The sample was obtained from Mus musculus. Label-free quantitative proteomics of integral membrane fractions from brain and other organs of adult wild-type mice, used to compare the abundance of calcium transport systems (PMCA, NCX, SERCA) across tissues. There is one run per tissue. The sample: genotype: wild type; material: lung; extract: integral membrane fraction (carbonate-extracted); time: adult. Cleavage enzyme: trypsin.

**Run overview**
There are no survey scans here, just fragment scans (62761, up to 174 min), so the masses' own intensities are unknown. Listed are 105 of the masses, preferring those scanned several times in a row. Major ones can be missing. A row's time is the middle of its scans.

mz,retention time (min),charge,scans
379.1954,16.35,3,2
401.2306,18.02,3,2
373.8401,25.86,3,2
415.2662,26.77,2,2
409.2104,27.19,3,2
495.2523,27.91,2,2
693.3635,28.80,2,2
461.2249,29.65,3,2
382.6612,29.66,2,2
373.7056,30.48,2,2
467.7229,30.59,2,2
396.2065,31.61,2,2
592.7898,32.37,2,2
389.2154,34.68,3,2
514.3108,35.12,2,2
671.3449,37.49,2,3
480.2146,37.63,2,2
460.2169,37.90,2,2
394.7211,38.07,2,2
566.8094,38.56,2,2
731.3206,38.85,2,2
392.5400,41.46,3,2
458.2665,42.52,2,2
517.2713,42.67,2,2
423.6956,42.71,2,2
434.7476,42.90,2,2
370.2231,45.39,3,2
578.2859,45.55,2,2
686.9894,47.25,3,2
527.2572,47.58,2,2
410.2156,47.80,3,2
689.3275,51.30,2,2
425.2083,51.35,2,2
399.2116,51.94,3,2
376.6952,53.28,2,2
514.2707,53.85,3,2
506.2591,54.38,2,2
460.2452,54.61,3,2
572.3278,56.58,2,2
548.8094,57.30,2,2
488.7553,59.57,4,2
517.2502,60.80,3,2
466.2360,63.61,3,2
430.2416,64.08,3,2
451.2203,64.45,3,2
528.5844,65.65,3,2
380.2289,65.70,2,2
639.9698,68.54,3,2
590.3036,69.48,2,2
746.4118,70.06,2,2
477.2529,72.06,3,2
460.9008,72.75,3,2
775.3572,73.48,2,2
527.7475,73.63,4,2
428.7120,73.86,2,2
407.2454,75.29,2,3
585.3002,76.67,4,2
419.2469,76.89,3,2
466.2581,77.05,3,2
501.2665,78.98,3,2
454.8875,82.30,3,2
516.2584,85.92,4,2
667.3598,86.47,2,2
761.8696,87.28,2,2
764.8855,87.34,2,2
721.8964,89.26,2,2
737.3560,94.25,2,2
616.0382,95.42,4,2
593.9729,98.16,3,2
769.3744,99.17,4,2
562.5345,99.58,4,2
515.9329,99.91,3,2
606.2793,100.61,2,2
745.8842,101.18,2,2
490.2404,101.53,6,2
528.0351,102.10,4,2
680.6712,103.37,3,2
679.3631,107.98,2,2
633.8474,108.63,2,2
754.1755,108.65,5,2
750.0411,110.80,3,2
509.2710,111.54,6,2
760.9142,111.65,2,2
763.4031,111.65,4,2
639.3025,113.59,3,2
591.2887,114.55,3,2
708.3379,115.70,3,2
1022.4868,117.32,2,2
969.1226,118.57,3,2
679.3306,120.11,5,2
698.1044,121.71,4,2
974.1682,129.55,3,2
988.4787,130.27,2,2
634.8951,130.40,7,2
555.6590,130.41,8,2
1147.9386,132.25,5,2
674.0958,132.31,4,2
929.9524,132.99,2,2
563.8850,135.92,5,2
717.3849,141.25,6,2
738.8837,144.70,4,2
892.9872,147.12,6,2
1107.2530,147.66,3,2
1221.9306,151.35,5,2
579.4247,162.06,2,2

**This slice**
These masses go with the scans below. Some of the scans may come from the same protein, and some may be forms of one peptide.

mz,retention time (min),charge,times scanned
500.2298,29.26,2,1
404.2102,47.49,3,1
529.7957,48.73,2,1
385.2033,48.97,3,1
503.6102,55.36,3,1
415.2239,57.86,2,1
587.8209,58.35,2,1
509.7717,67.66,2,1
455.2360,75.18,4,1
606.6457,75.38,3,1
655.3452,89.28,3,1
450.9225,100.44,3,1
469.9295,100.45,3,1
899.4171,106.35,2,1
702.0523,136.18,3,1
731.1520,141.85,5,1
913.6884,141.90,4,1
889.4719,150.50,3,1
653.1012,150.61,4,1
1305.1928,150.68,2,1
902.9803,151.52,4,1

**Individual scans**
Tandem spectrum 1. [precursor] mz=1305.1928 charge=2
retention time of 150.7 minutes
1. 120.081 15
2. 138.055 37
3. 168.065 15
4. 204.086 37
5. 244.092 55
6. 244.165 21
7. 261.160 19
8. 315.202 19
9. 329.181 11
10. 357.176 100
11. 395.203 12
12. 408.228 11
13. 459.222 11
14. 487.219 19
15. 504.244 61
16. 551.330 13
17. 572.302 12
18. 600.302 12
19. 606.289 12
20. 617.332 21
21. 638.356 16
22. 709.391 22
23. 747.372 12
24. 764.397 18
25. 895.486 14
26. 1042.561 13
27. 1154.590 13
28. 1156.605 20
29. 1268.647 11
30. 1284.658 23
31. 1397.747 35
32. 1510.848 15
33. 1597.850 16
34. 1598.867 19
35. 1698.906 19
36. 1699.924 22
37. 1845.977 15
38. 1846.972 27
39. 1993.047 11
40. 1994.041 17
Interpretation: NELFLFFTSILQNFSVASHVAPK (confidence 0.99)
Protein: Cytochrome P450 (Cyp2b10, G3X8Q9)
Ions assigned: imm. F = 120.08, b2 = 244.09, y2 = 244.17, int(LF) = 261.16, y3 = 315.20, a3 = 329.18, b3 = 357.18, int(VASH) = 395.20, int(FLF) = 408.23, b4-NH3 = 487.22, b4 = 504.24, y5 = 551.33, b5-NH3 = 600.30, b5 = 617.33, y6 = 638.36, y7 = 709.39, b6-NH3 = 747.37, b6 = 764.40, y9 = 895.49, y10 = 1042.56, y11 = 1156.61, y12 = 1284.66, y13 = 1397.75, y14 = 1510.85, y15 = 1597.85, y15 iso1 = 1598.87, y16 = 1698.91, y16 iso1 = 1699.92, y17 = 1845.98, y17 iso1 = 1846.97, y18 = 1993.05, y18 iso1 = 1994.04

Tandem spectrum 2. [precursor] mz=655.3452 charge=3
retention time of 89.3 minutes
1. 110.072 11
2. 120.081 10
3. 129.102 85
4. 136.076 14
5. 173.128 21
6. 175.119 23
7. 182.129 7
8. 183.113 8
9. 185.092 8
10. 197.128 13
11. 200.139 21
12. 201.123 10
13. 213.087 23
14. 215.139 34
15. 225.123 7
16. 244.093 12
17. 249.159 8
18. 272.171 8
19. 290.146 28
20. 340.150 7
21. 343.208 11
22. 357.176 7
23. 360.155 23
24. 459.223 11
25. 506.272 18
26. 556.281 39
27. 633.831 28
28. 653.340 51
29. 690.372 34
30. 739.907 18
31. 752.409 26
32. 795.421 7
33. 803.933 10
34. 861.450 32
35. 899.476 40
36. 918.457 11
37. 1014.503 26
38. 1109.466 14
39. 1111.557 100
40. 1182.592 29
Interpretation: EIDQVIGSHRLPTLDDR (confidence 0.90)
Protein: Cytochrome P450 (Cyp2b10, G3X8Q9) (or a close relative)
Ions assigned: imm. H = 110.07, y1 = 175.12, a2 = 215.14, b2-H2O = 225.12, y2 = 290.15, b3-H2O = 340.15, int(IDQ) = 357.18, y11^2+ = 633.83, y12^2+ = 690.37, y13^2+ = 739.91, y14-NH3^2+ = 795.42, y14^2+ = 803.93, y15^2+ = 861.45
Another precursor seems to contribute: KAPDFVFYAPR, charge 2, m/z 655.85; its peaks: b2 = 200.14, y2 = 272.17, y3 = 343.21, y4 = 506.27, y5 = 653.34, y6 = 752.41, y7 = 899.48, y8 = 1014.50, y9 = 1111.56, y10 = 1182.59

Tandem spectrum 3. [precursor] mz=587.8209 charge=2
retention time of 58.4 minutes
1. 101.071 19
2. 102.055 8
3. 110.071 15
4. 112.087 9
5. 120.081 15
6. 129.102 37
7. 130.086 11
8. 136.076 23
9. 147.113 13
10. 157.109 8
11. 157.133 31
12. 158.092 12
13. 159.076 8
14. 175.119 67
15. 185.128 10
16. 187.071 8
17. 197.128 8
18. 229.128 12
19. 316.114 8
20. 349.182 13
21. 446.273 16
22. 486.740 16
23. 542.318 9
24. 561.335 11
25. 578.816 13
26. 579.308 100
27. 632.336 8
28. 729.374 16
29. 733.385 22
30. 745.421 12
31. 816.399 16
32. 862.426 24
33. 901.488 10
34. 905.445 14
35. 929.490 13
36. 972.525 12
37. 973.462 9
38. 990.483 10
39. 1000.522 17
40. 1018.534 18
Interpretation: RIC(cam)LGESIAR (confidence 0.99)
Protein: Cytochrome P450 (Cyp2b10, G3X8Q9) (or a close relative)
Ions assigned: imm. E = 102.06, imm. R-NH3 = 112.09, y1-H2O = 157.11, y1-NH3 = 158.09, int(GE-CO) = 159.08, y1 = 175.12, int(GE) = 187.07, y2-NH3 = 229.13, y4 = 446.27, p-H2O^2+ = 578.82, p-NH3^2+ = 579.31, y6 = 632.34, b6 = 729.37, y7 = 745.42, b7 = 816.40, a8 = 901.49, y8 = 905.45, b8 = 929.49, a9 = 972.53, b9 = 1000.52, y9 = 1018.53
Another precursor seems to contribute: ALQEGDLVSSR, charge 2, m/z 587.81; its peaks: b2 = 185.13, y3 = 349.18, y5 = 561.34, y7 = 733.39, y8 = 862.43, y9 = 990.48

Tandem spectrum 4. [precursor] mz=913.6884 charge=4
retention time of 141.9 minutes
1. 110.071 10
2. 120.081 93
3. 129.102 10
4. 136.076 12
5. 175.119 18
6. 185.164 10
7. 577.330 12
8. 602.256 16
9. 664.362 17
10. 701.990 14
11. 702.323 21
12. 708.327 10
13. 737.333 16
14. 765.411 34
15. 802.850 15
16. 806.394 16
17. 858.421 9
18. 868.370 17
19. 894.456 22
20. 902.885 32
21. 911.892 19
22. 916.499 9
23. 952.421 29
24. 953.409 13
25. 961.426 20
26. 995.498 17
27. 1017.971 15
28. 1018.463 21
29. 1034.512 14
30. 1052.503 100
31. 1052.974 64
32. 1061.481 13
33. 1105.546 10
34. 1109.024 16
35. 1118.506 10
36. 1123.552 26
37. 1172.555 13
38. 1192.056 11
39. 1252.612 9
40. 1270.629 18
Interpretation: SNQHTEFHHQNLMMSVLSLFFAGTETSSTTLR (confidence 0.99)
Protein: Cytochrome P450 (Cyp2b10, G3X8Q9)
Ions assigned: imm. H = 110.07, imm. F = 120.08, y1 = 175.12, y5 = 577.33, y6 = 664.36, b12^2+ = 737.33, y7 = 765.41, b13^2+ = 802.85, b14^2+ = 868.37, y8 = 894.46, b15-H2O^2+ = 902.89, b15^2+ = 911.89, b16-H2O^2+ = 952.42, b16^2+ = 961.43, y9 = 995.50, b17^2+ = 1017.97, y10-H2O = 1034.51, b18-NH3^2+ = 1052.97, b18^2+ = 1061.48, y11-H2O = 1105.55, b19-H2O^2+ = 1109.02, y11 = 1123.55, y12-H2O = 1252.61, y12 = 1270.63

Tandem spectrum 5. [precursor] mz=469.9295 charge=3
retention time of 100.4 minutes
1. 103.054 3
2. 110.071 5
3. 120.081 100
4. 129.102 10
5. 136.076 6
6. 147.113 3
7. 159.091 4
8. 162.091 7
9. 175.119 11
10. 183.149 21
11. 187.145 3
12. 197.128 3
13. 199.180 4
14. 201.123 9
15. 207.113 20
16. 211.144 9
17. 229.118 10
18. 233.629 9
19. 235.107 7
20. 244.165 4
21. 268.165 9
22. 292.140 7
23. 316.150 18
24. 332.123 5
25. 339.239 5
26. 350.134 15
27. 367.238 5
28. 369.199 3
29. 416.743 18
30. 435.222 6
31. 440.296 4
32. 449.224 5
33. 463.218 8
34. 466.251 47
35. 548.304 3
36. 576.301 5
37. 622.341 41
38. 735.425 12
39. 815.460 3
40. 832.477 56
Interpretation: FSDLIPIGVPH(cam)R (confidence 0.90)
Protein: Cytochrome P450 (Cyp2b10, G3X8Q9)
Ions assigned: imm. H = 110.07, imm. F = 120.08, y1 = 175.12, int(IP-CO) = 183.15, int(VP) = 197.13, int(DL-CO) = 201.12, a2 = 207.11, int(IP) = 211.14, int(DL) = 229.12, y3^2+ = 233.63, b2 = 235.11, int(PIG) = 268.17, int(PH(cam)) = 292.14, int(SDL) = 316.15, b3-H2O = 332.12, b3 = 350.13, y2 = 369.20, y7^2+ = 416.74, a4 = 435.22, y3-NH3 = 449.22, b4 = 463.22, y3 = 466.25, a5 = 548.30, b5 = 576.30, y5 = 622.34, y6 = 735.43, y7 = 832.48

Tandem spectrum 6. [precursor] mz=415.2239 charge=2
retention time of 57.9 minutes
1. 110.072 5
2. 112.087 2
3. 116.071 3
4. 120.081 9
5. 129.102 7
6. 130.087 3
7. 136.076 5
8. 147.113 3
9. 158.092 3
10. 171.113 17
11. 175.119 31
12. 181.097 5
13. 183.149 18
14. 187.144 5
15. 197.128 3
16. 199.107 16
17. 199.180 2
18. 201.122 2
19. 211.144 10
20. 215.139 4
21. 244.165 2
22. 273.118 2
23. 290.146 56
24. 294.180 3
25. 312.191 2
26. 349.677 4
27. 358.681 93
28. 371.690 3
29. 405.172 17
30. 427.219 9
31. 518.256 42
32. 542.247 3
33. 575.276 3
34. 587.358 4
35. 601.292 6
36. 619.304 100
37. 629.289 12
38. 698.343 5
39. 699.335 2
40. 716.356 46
Interpretation: LPTLDDR (confidence 0.99)
Protein: Cytochrome P450 (Cyp2b10, G3X8Q9) (or a close relative)
Ions assigned: imm. R-NH3 = 112.09, y1-NH3 = 158.09, int(PT-CO) = 171.11, y1 = 175.12, int(PT-H2O) = 181.10, a2 = 183.15, int(TL-CO) = 187.14, int(TL-H2O) = 197.13, int(PT) = 199.11, b2 = 211.14, int(TL) = 215.14, y2-NH3 = 273.12, y2 = 290.15, b3-H2O = 294.18, b3 = 312.19, y6-H2O^2+ = 349.68, y6^2+ = 358.68, y3 = 405.17, int(PTLD) = 427.22, y4 = 518.26, int(PTLDD) = 542.25, y5-H2O = 601.29, y5 = 619.30, y6-H2O = 698.34, y6-NH3 = 699.34, y6 = 716.36

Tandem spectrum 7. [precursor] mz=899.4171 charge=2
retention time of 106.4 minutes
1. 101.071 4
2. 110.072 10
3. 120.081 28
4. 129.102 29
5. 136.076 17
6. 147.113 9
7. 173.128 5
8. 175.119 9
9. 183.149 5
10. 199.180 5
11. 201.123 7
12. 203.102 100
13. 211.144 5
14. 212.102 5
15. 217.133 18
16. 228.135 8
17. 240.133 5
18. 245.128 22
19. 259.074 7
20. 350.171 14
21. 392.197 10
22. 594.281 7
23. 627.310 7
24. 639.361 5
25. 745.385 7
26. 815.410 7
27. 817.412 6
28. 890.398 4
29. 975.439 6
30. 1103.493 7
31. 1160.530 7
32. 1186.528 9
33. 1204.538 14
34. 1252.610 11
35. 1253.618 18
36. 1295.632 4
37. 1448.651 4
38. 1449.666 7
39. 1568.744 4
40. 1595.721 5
Interpretation: LNSYSLHC(cam)QTPFFPS (confidence 0.99)
Protein: C-type lectin domain family 2 member D (Clec2d, Q91V08)
Ions assigned: imm. Q = 101.07, imm. H = 110.07, imm. F = 120.08, imm. Y = 136.08, int(SL-CO) = 173.13, int(SL) = 201.12, y2 = 203.10, int(PF-CO) = 217.13, b2 = 228.14, int(PF) = 245.13, y3 = 350.17, int(PFF) = 392.20, y5 = 594.28, b7 = 815.41, p-H2O^2+ = 890.40, b8 = 975.44, b9 = 1103.49, b10-H2O = 1186.53, b10 = 1204.54, b12 = 1448.65, b12 iso1 = 1449.67, b13 = 1595.72

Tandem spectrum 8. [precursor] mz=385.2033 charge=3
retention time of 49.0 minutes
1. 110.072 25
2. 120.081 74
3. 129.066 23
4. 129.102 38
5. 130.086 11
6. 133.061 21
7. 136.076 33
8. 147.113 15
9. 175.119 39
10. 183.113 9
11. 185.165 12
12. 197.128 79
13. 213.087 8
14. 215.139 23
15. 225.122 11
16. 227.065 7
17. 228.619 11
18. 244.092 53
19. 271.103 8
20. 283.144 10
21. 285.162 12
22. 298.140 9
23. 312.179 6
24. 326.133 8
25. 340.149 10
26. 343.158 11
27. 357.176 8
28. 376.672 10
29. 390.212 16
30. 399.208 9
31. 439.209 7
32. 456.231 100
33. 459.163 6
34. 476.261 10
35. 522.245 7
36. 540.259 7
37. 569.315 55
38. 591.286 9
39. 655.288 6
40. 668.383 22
Relative to scan 2, the neutral mass is about 810.43 Da lighter. The peaks in common include that scan's y1. Shifted by that mass, divided by the ion's charge: that scan's y11^2+ to 228.62 (y4^2+ here), y12^2+ to 285.16 (y5^2+ here).
Interpretation: EIDQVIGSHR (confidence 0.99)
Protein: Cytochrome P450 (Cyp2b10, G3X8Q9) (or a close relative)
Ions assigned: imm. H = 110.07, y1 = 175.12, a2 = 215.14, b2-H2O = 225.12, y4^2+ = 228.62, int(DQ) = 244.09, y5^2+ = 285.16, y2 = 312.18, b3-H2O = 340.15, int(DQV) = 343.16, int(IDQ) = 357.18, y7-NH3^2+ = 390.21, y3 = 399.21, y4-NH3 = 439.21, y4 = 456.23, y5 = 569.32, y6 = 668.38

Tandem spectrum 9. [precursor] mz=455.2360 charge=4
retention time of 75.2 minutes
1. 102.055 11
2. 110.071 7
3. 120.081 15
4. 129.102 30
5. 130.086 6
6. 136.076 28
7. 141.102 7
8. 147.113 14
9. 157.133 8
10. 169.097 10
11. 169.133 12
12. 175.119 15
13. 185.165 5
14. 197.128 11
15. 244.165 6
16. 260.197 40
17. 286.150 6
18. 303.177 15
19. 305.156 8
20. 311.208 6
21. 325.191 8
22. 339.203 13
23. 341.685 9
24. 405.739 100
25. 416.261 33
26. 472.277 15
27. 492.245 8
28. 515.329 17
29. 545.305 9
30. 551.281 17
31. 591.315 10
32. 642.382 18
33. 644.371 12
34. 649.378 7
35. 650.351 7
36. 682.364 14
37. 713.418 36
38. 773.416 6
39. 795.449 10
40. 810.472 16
Interpretation: TKM(ox)PYTDAVIHEIQR (confidence 0.99)
Protein: Cytochrome P450 (Cyp2b10, G3X8Q9) (or a close relative)
Ions assigned: imm. E = 102.06, imm. H = 110.07, imm. Y = 136.08, y1 = 175.12, y2-NH3 = 286.15, y2 = 303.18, y5^2+ = 341.69, y3 = 416.26, y4 = 545.31, y10^2+ = 591.32, y5 = 682.36, y6 = 795.45
Another precursor seems to contribute: VPAGLPDLK, charge 2, m/z 455.27; its peaks: y1 = 147.11, b2 = 197.13, y2 = 260.20, y4 = 472.28, y6 = 642.38, b7 = 650.35, y7 = 713.42, y8 = 810.47

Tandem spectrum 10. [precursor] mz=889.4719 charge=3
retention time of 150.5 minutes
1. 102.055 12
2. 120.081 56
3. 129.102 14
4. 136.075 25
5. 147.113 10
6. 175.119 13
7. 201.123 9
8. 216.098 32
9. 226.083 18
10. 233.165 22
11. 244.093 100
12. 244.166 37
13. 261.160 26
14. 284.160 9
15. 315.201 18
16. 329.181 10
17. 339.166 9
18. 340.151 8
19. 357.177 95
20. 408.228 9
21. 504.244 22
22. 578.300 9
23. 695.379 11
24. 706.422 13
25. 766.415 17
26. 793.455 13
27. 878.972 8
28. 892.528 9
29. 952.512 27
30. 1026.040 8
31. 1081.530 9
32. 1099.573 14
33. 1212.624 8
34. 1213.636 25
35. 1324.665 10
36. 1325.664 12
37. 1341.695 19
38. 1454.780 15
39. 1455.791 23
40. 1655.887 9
Against scan 1, the neutral mass is about 57.02 Da heavier. Shared peaks include scan 1's b2, b3, b4, y2 and y3. Moved by the same mass: that scan's y6 to 695.38, y7 to 766.42, y9 to 952.51, y10 to 1099.57, y11 to 1213.64.
Interpretation: NELFLFFTSILQNFSVASH(cam)VAPK (confidence 0.70)
Protein: Cytochrome P450 (Cyp2b10, G3X8Q9), if the peptide is right
Ions assigned: imm. E = 102.06, imm. F = 120.08, y1-H2O = 129.10, y1 = 147.11, int(SI) = 201.12, a2 = 216.10, b2-H2O = 226.08, int(LF-CO) = 233.17, b2 = 244.09, y2 = 244.17, int(LF) = 261.16, y3 = 315.20, a3 = 329.18, b3-H2O = 339.17, b3-NH3 = 340.15, b3 = 357.18, int(FLF) = 408.23, b4 = 504.24, y6 = 695.38, y7 = 766.42, y9 = 952.51, b9-H2O = 1081.53, y10 = 1099.57, b10 = 1212.62, y11 = 1213.64, y12-NH3 = 1324.67, y12-NH3 iso1 = 1325.66, y12 = 1341.70, y13 = 1454.78, y13 iso1 = 1455.79

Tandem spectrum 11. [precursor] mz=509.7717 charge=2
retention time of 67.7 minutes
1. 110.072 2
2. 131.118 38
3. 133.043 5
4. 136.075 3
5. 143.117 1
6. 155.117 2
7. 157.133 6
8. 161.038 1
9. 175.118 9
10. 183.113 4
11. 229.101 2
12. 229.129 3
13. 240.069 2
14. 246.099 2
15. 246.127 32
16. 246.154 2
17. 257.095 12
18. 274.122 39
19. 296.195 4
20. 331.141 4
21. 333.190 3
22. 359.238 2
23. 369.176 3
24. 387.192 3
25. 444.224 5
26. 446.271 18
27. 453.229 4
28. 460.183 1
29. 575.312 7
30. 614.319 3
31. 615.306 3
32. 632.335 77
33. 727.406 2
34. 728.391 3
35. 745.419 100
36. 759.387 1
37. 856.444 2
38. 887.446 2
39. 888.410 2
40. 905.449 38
Compared with scan 3, the neutral mass is about 156.10 Da lighter. Recurring here: that scan's y1, y4, y6, y7 and y8.
Interpretation: IC(cam)LGESIAR (confidence 0.99)
Protein: Cytochrome P450 (Cyp2b10, G3X8Q9) (or a close relative)
Ions assigned: imm. C(cam) = 133.04, y1 = 175.12, y2-NH3 = 229.13, a2 = 246.13, y2 = 246.15, b2 = 274.12, int(C(cam)LG) = 331.14, y3 = 359.24, b4 = 444.22, y4 = 446.27, y8^2+ = 453.23, int(C(cam)LGE) = 460.18, y5 = 575.31, y6-H2O = 614.32, y6-NH3 = 615.31, y6 = 632.34, y7-H2O = 727.41, y7-NH3 = 728.39, y7 = 745.42, y8-H2O = 887.45, y8 = 905.45

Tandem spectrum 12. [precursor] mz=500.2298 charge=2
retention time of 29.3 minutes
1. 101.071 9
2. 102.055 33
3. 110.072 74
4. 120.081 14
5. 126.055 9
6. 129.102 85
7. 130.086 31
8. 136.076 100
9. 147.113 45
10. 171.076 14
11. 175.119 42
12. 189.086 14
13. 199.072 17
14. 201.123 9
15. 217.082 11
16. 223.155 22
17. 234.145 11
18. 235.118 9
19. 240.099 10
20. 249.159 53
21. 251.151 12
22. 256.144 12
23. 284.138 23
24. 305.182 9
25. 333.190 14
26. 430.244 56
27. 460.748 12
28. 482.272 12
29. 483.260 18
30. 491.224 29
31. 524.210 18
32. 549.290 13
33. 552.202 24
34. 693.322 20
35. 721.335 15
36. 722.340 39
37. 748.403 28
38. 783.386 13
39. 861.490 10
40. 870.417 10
Interpretation: ESSEHPWK (confidence 0.99)
Protein: C-type lectin domain family 2 member D (Clec2d, Q91V08) (or a close relative)
Ions assigned: a1 = 102.06, imm. H = 110.07, y1-H2O = 129.10, y1-NH3 = 130.09, y1 = 147.11, a2 = 189.09, b2-H2O = 199.07, b2 = 217.08, y2 = 333.19, y3 = 430.24, p-H2O^2+ = 491.22, y4-H2O = 549.29, b5-H2O = 552.20, y6 = 783.39, y7 = 870.42

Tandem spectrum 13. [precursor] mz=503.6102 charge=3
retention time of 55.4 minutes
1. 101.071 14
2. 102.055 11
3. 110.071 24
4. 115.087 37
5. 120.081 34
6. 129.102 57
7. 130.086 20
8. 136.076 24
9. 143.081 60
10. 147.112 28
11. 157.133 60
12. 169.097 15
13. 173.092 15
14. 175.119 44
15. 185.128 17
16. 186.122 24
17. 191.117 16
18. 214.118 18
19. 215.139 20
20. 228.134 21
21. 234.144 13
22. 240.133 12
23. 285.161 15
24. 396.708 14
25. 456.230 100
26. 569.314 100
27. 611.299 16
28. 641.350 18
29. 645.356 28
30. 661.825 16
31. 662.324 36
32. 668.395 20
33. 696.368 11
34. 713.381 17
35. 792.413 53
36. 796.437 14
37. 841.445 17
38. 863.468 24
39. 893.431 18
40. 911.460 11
Compared with scan 8, this peptide measures about 355.22 Da heavier. Recurring here: scan 8's y1, y4, y5 and y5^2+.
Interpretation: VQKEIDQVIGSHR (confidence 0.99)
Protein: Cytochrome P450 (Cyp2b10, G3X8Q9) (or a close relative)
Ions assigned: imm. Q = 101.07, imm. E = 102.06, imm. H = 110.07, y1 = 175.12, b2 = 228.13, y5^2+ = 285.16, y4 = 456.23, y5 = 569.31, y11^2+ = 641.35, b6 = 713.38, y7 = 796.44, b7 = 841.45, y8 = 911.46

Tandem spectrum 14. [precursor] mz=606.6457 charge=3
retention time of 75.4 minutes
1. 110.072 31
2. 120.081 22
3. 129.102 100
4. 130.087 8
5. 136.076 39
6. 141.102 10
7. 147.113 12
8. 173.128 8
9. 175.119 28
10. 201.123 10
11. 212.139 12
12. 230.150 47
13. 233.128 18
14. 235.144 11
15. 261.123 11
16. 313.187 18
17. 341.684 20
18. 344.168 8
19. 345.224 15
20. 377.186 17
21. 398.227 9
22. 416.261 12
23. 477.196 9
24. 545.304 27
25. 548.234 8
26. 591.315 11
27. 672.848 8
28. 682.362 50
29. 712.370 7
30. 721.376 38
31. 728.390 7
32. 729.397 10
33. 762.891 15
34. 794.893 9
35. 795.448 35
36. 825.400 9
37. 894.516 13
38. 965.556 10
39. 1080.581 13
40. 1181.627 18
Same neutral mass as scan 9, in a different charge state and at about the same time. The peaks in common include scan 9's y1, y3, y4, y5, y5^2+, y6 and y10^2+.
Interpretation: TKM(ox)PYTDAVIHEIQR (confidence 0.99)
Protein: Cytochrome P450 (Cyp2b10, G3X8Q9) (or a close relative)
Ions assigned: imm. H = 110.07, imm. Y = 136.08, y1 = 175.12, b2-H2O = 212.14, b2 = 230.15, int(PY-CO) = 233.13, int(PY) = 261.12, b3-CH4SO = 313.19, y5^2+ = 341.68, b3 = 377.19, y6^2+ = 398.23, y3 = 416.26, int(PYTD) = 477.20, y4 = 545.30, int(PYTDA) = 548.23, y10^2+ = 591.32, y11^2+ = 672.85, y5 = 682.36, y12-H2O^2+ = 712.37, y12^2+ = 721.38, y13-CH4SO^2+ = 762.89, y13^2+ = 794.89, y6 = 795.45, y7 = 894.52, y8 = 965.56, y9 = 1080.58, y10 = 1181.63

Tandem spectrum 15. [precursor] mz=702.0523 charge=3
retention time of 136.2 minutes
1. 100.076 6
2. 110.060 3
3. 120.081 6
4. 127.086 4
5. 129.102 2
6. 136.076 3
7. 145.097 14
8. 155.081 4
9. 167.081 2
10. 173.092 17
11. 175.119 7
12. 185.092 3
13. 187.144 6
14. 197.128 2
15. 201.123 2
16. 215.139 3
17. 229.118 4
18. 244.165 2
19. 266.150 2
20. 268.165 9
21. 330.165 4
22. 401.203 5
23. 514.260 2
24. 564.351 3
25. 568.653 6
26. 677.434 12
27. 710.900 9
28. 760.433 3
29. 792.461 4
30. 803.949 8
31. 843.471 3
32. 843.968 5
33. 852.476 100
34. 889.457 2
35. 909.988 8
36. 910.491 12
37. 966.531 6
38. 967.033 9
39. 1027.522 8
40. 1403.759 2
Interpretation: ATLDPSVPRDFIDIYLLR (confidence 0.99)
Protein: Cytochrome P450 (Cyp2b10, G3X8Q9)
Ions assigned: imm. F = 120.08, imm. Y = 136.08, a2 = 145.10, b2-H2O = 155.08, int(PS-H2O) = 167.08, b2 = 173.09, y1 = 175.12, int(PS) = 185.09, int(TL-CO) = 187.14, int(VP) = 197.13, int(LD-CO) = 201.12, int(TL) = 215.14, int(LD) = 229.12, b3-H2O = 268.17, int(TLD) = 330.17, b4 = 401.20, y4 = 564.35, y5 = 677.43, y11^2+ = 710.90, y12^2+ = 760.43, y6 = 792.46, y13^2+ = 803.95, y14-H2O^2+ = 843.47, y14-NH3^2+ = 843.97, y14^2+ = 852.48, y15^2+ = 909.99, y15^2+ iso1 = 910.49, y16^2+ = 966.53, y16^2+ iso1 = 967.03, y11-NH3 = 1403.76

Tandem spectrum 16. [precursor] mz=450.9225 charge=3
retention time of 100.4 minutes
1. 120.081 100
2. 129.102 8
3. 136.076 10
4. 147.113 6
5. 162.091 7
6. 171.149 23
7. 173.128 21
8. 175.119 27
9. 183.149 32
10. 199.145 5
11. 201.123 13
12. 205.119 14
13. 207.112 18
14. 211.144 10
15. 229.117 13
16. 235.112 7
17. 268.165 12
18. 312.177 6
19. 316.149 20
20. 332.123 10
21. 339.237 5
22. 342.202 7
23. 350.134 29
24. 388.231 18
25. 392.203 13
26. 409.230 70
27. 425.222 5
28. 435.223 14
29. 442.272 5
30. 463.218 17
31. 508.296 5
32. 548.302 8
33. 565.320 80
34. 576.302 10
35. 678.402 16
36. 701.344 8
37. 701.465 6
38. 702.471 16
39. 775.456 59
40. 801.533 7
Against scan 5, this peptide measures about 57.02 Da lighter. Shared peaks include scan 5's b3, b4, b5 and y1. Moved by the same mass, divided by the ion's charge: scan 5's y2 to 312.18, y3 to 409.23, y3^2+ to 205.12, y5 to 565.32, y6 to 678.40.
Interpretation: FSDLIPIGVPHR (confidence 0.99)
Protein: Cytochrome P450 (Cyp2b10, G3X8Q9)
Ions assigned: imm. F = 120.08, y1 = 175.12, int(IP-CO) = 183.15, int(DL-CO) = 201.12, y3^2+ = 205.12, a2 = 207.11, int(IP) = 211.14, int(DL) = 229.12, int(PIG) = 268.17, y2 = 312.18, int(SDL) = 316.15, b3-H2O = 332.12, int(DLI) = 342.20, b3 = 350.13, y7^2+ = 388.23, y3-NH3 = 392.20, y3 = 409.23, a4 = 435.22, b4 = 463.22, y4 = 508.30, y5 = 565.32, b5 = 576.30, y6 = 678.40, y7 = 775.46

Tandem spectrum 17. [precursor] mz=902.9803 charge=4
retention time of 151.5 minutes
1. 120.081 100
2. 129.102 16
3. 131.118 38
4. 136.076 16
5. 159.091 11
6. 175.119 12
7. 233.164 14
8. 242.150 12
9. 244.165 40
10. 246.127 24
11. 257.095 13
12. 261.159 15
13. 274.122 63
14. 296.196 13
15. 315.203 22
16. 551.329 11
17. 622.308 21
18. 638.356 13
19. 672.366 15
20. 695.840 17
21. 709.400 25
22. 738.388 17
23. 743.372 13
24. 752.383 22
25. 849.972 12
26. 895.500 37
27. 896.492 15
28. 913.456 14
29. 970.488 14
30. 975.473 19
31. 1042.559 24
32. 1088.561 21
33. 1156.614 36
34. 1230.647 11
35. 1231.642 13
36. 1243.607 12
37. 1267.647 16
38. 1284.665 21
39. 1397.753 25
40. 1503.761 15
Relative to scan 1, this peptide measures about 999.52 Da heavier. Shared peaks include scan 1's y5, y6, y7, y9, y10, y11, y12 and y13. Shifted by that mass: scan 1's b2 to 1243.61 (b11 here), b4 to 1503.76 (b13 here).
Interpretation: IC(cam)LGESIARNELFLFFTSILQNFSVASHVAPK (confidence 0.90)
Protein: Cytochrome P450 (Cyp2b10, G3X8Q9)
Ions assigned: imm. F = 120.08, y1-H2O = 129.10, int(LF-CO) = 233.16, int(LQ) = 242.15, y2 = 244.17, a2 = 246.13, int(LF) = 261.16, b2 = 274.12, y3 = 315.20, y5 = 551.33, b11^2+ = 622.31, y6 = 638.36, y7 = 709.40, b13-H2O^2+ = 743.37, b13^2+ = 752.38, y16^2+ = 849.97, y9 = 895.50, y10 = 1042.56, y11 = 1156.61, b11 = 1243.61, y12-NH3 = 1267.65, y12 = 1284.67, y13 = 1397.75, b13 = 1503.76

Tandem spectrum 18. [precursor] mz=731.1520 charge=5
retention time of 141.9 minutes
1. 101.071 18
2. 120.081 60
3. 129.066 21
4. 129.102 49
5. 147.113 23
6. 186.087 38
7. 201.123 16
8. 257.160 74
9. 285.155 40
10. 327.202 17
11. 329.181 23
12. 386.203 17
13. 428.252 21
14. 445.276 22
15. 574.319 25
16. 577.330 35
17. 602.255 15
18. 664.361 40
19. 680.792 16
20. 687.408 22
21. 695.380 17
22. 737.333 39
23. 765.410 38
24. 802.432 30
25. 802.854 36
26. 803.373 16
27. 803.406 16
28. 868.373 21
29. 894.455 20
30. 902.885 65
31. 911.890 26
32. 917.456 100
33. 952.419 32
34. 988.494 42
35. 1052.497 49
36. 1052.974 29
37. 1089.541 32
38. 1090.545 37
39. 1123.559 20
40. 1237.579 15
The same neutral mass as scan 4, in a different charge state and at about the same time. Shared peaks include that scan's b13^2+, b14^2+, b15^2+, y5, y6, y7, y8 and y11.
Interpretation: SNQHTEFHHQNLMMSVLSLFFAGTETSSTTLR (confidence 0.90)
Protein: Cytochrome P450 (Cyp2b10, G3X8Q9)
Ions assigned: imm. Q = 101.07, imm. F = 120.08, int(LS) = 201.12, y5 = 577.33, y6 = 664.36, b11^2+ = 680.79, b12^2+ = 737.33, y7 = 765.41, b13^2+ = 802.85, b14^2+ = 868.37, y8 = 894.46, b15-H2O^2+ = 902.89, b15^2+ = 911.89, b16-H2O^2+ = 952.42, b18-NH3^2+ = 1052.97, y11 = 1123.56
Another precursor seems to contribute: GAGVTLNVLEM(ox)TADDLENALK, charge 3, m/z 730.70; its peaks: b2 = 129.07, y1 = 147.11, b3 = 186.09, b4 = 285.16, b5 = 386.20, y4 = 445.28, y5 = 574.32, y7 = 802.43, y8 = 917.46, y9 = 988.49, y10 = 1089.54

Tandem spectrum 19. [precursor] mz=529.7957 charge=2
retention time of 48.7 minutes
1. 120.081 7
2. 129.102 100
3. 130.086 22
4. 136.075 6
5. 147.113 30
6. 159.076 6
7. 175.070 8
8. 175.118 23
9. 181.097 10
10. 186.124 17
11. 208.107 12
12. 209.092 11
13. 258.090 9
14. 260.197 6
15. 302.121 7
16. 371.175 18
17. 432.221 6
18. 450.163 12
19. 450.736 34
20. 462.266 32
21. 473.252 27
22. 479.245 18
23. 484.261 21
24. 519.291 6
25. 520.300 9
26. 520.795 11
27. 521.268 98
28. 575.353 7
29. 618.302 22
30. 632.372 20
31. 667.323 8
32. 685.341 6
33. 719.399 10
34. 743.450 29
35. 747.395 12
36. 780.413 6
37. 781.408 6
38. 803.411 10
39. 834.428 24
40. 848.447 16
Compared with scan 6, this peptide measures about 229.14 Da heavier. Moved by the same mass, divided by the ion's charge: that scan's y2 to 519.29 (y4 here), y4 to 747.40 (y6 here), y5 to 848.45 (y7 here), y6^2+ to 473.25 (y8^2+ here).
Interpretation: LPTLDDRTK (confidence 0.90)
Protein: Cytochrome P450 (Cyp2b10, G3X8Q9) (or a close relative)
Ions assigned: y1-H2O = 129.10, y1-NH3 = 130.09, y1 = 147.11, y8^2+ = 473.25, y4 = 519.29, p-H2O^2+ = 520.80, y6 = 747.40, y7 = 848.45
Another precursor seems to contribute: QPDSGISSIR, charge 2, m/z 530.28; its peaks: y1 = 175.12, y4 = 462.27, y5 = 575.35, y6 = 632.37, y7 = 719.40, y8 = 834.43

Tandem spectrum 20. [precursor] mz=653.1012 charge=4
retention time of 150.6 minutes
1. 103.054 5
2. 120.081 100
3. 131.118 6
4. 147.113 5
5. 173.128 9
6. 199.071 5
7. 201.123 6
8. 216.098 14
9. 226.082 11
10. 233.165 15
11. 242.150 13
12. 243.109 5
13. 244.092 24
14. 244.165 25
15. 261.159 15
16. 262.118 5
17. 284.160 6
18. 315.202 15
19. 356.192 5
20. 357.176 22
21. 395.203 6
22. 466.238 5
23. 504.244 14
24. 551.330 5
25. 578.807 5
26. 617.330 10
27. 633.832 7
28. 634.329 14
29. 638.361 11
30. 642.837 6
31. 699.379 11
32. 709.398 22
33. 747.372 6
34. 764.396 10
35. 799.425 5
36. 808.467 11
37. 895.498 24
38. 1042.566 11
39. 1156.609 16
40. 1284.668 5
Same neutral mass as scan 1, at another charge and at about the same time. Recurring here: scan 1's y3, y5, y6, y7, y9, y10, y11 and y12.
Interpretation: NELFLFFTSILQNFSVASHVAPK (confidence 0.99)
Protein: Cytochrome P450 (Cyp2b10, G3X8Q9)
Ions assigned: imm. F = 120.08, y1 = 147.11, int(SI-CO) = 173.13, int(SI) = 201.12, a2 = 216.10, b2-H2O = 226.08, int(LF-CO) = 233.17, int(LQ) = 242.15, int(QN) = 243.11, b2 = 244.09, y2 = 244.17, int(LF) = 261.16, int(NF) = 262.12, y3 = 315.20, int(LQN) = 356.19, b3 = 357.18, int(VASH) = 395.20, b4 = 504.24, y5 = 551.33, y11^2+ = 578.81, b5 = 617.33, y12-H2O^2+ = 633.83, y12-NH3^2+ = 634.33, y6 = 638.36, y12^2+ = 642.84, y13^2+ = 699.38, y7 = 709.40, b6-NH3 = 747.37, b6 = 764.40, y8 = 808.47, y9 = 895.50, y10 = 1042.57, y11 = 1156.61, y12 = 1284.67

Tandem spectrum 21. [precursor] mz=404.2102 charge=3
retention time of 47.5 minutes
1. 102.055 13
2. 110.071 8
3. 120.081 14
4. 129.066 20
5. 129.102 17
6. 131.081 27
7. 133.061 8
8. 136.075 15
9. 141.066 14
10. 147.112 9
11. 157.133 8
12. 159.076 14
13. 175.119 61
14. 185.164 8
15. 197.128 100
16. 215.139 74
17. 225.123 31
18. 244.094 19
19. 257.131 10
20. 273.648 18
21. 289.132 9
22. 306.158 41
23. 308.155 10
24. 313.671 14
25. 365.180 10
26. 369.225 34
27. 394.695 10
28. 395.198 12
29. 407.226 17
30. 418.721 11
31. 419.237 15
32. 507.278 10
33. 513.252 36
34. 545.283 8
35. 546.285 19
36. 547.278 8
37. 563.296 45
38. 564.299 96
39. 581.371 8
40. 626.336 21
Interpretation: EIDQVIGSH(cam)R (confidence 0.40)
Protein: Cytochrome P450 (Cyp2b10, G3X8Q9) (or a close relative), if the peptide is right
Ions assigned: a1 = 102.06, imm. H = 110.07, y1 = 175.12, a2 = 215.14, b2-H2O = 225.12, y4^2+ = 257.13, y5^2+ = 313.67, y7-NH3^2+ = 418.72, y4 = 513.25, y5 = 626.34

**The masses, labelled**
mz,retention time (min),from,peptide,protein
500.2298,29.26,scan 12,ESSEHPWK,Clec2d (or a close relative)
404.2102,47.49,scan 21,EIDQVIGSH(cam)R (only a guess),"Cyp2b10 (or a close relative), if the peptide is right"
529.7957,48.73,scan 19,LPTLDDRTK,Cyp2b10 (or a close relative)
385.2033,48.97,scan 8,EIDQVIGSHR,Cyp2b10 (or a close relative)
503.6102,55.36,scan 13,VQKEIDQVIGSHR,Cyp2b10 (or a close relative)
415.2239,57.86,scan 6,LPTLDDR,Cyp2b10 (or a close relative)
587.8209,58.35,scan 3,RIC(cam)LGESIAR,Cyp2b10 (or a close relative)
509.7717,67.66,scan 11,IC(cam)LGESIAR,Cyp2b10 (or a close relative)
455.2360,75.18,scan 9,TKM(ox)PYTDAVIHEIQR,Cyp2b10 (or a close relative)
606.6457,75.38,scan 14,TKM(ox)PYTDAVIHEIQR,Cyp2b10 (or a close relative)
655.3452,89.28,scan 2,EIDQVIGSHRLPTLDDR,Cyp2b10 (or a close relative)
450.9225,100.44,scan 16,FSDLIPIGVPHR,Cyp2b10
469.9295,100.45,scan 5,FSDLIPIGVPH(cam)R,Cyp2b10
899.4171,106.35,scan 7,LNSYSLHC(cam)QTPFFPS,Clec2d
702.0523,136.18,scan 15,ATLDPSVPRDFIDIYLLR,Cyp2b10
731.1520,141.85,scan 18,SNQHTEFHHQNLMMSVLSLFFAGTETSSTTLR,Cyp2b10
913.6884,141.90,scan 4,SNQHTEFHHQNLMMSVLSLFFAGTETSSTTLR,Cyp2b10
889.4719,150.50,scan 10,NELFLFFTSILQNFSVASH(cam)VAPK (uncertain),"Cyp2b10, if the peptide is right"
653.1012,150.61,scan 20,NELFLFFTSILQNFSVASHVAPK,Cyp2b10
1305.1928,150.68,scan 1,NELFLFFTSILQNFSVASHVAPK,Cyp2b10
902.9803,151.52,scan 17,IC(cam)LGESIARNELFLFFTSILQNFSVASHVAPK,Cyp2b10

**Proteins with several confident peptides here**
- Scans 1, 2, 3, 4, 5, 6, 8, 9, 11, 13, 14, 15, 16, 17, 18, 19 and 20: 13 peptides of Cytochrome P450 (Cyp2b10, G3X8Q9). These scans cover residues 254-271, 277-308, 324-370 and 443-475 of its 500 residues. 8 of the peptides could also come from a close relative. Scans 10 and 21 may belong here too.
- Scans 7 and 12: 2 peptides of C-type lectin domain family 2 member D (Clec2d, Q91V08). These scans cover residues 143-150 and 193-207 of its 207 residues. 1 of the peptides could also come from a close relative.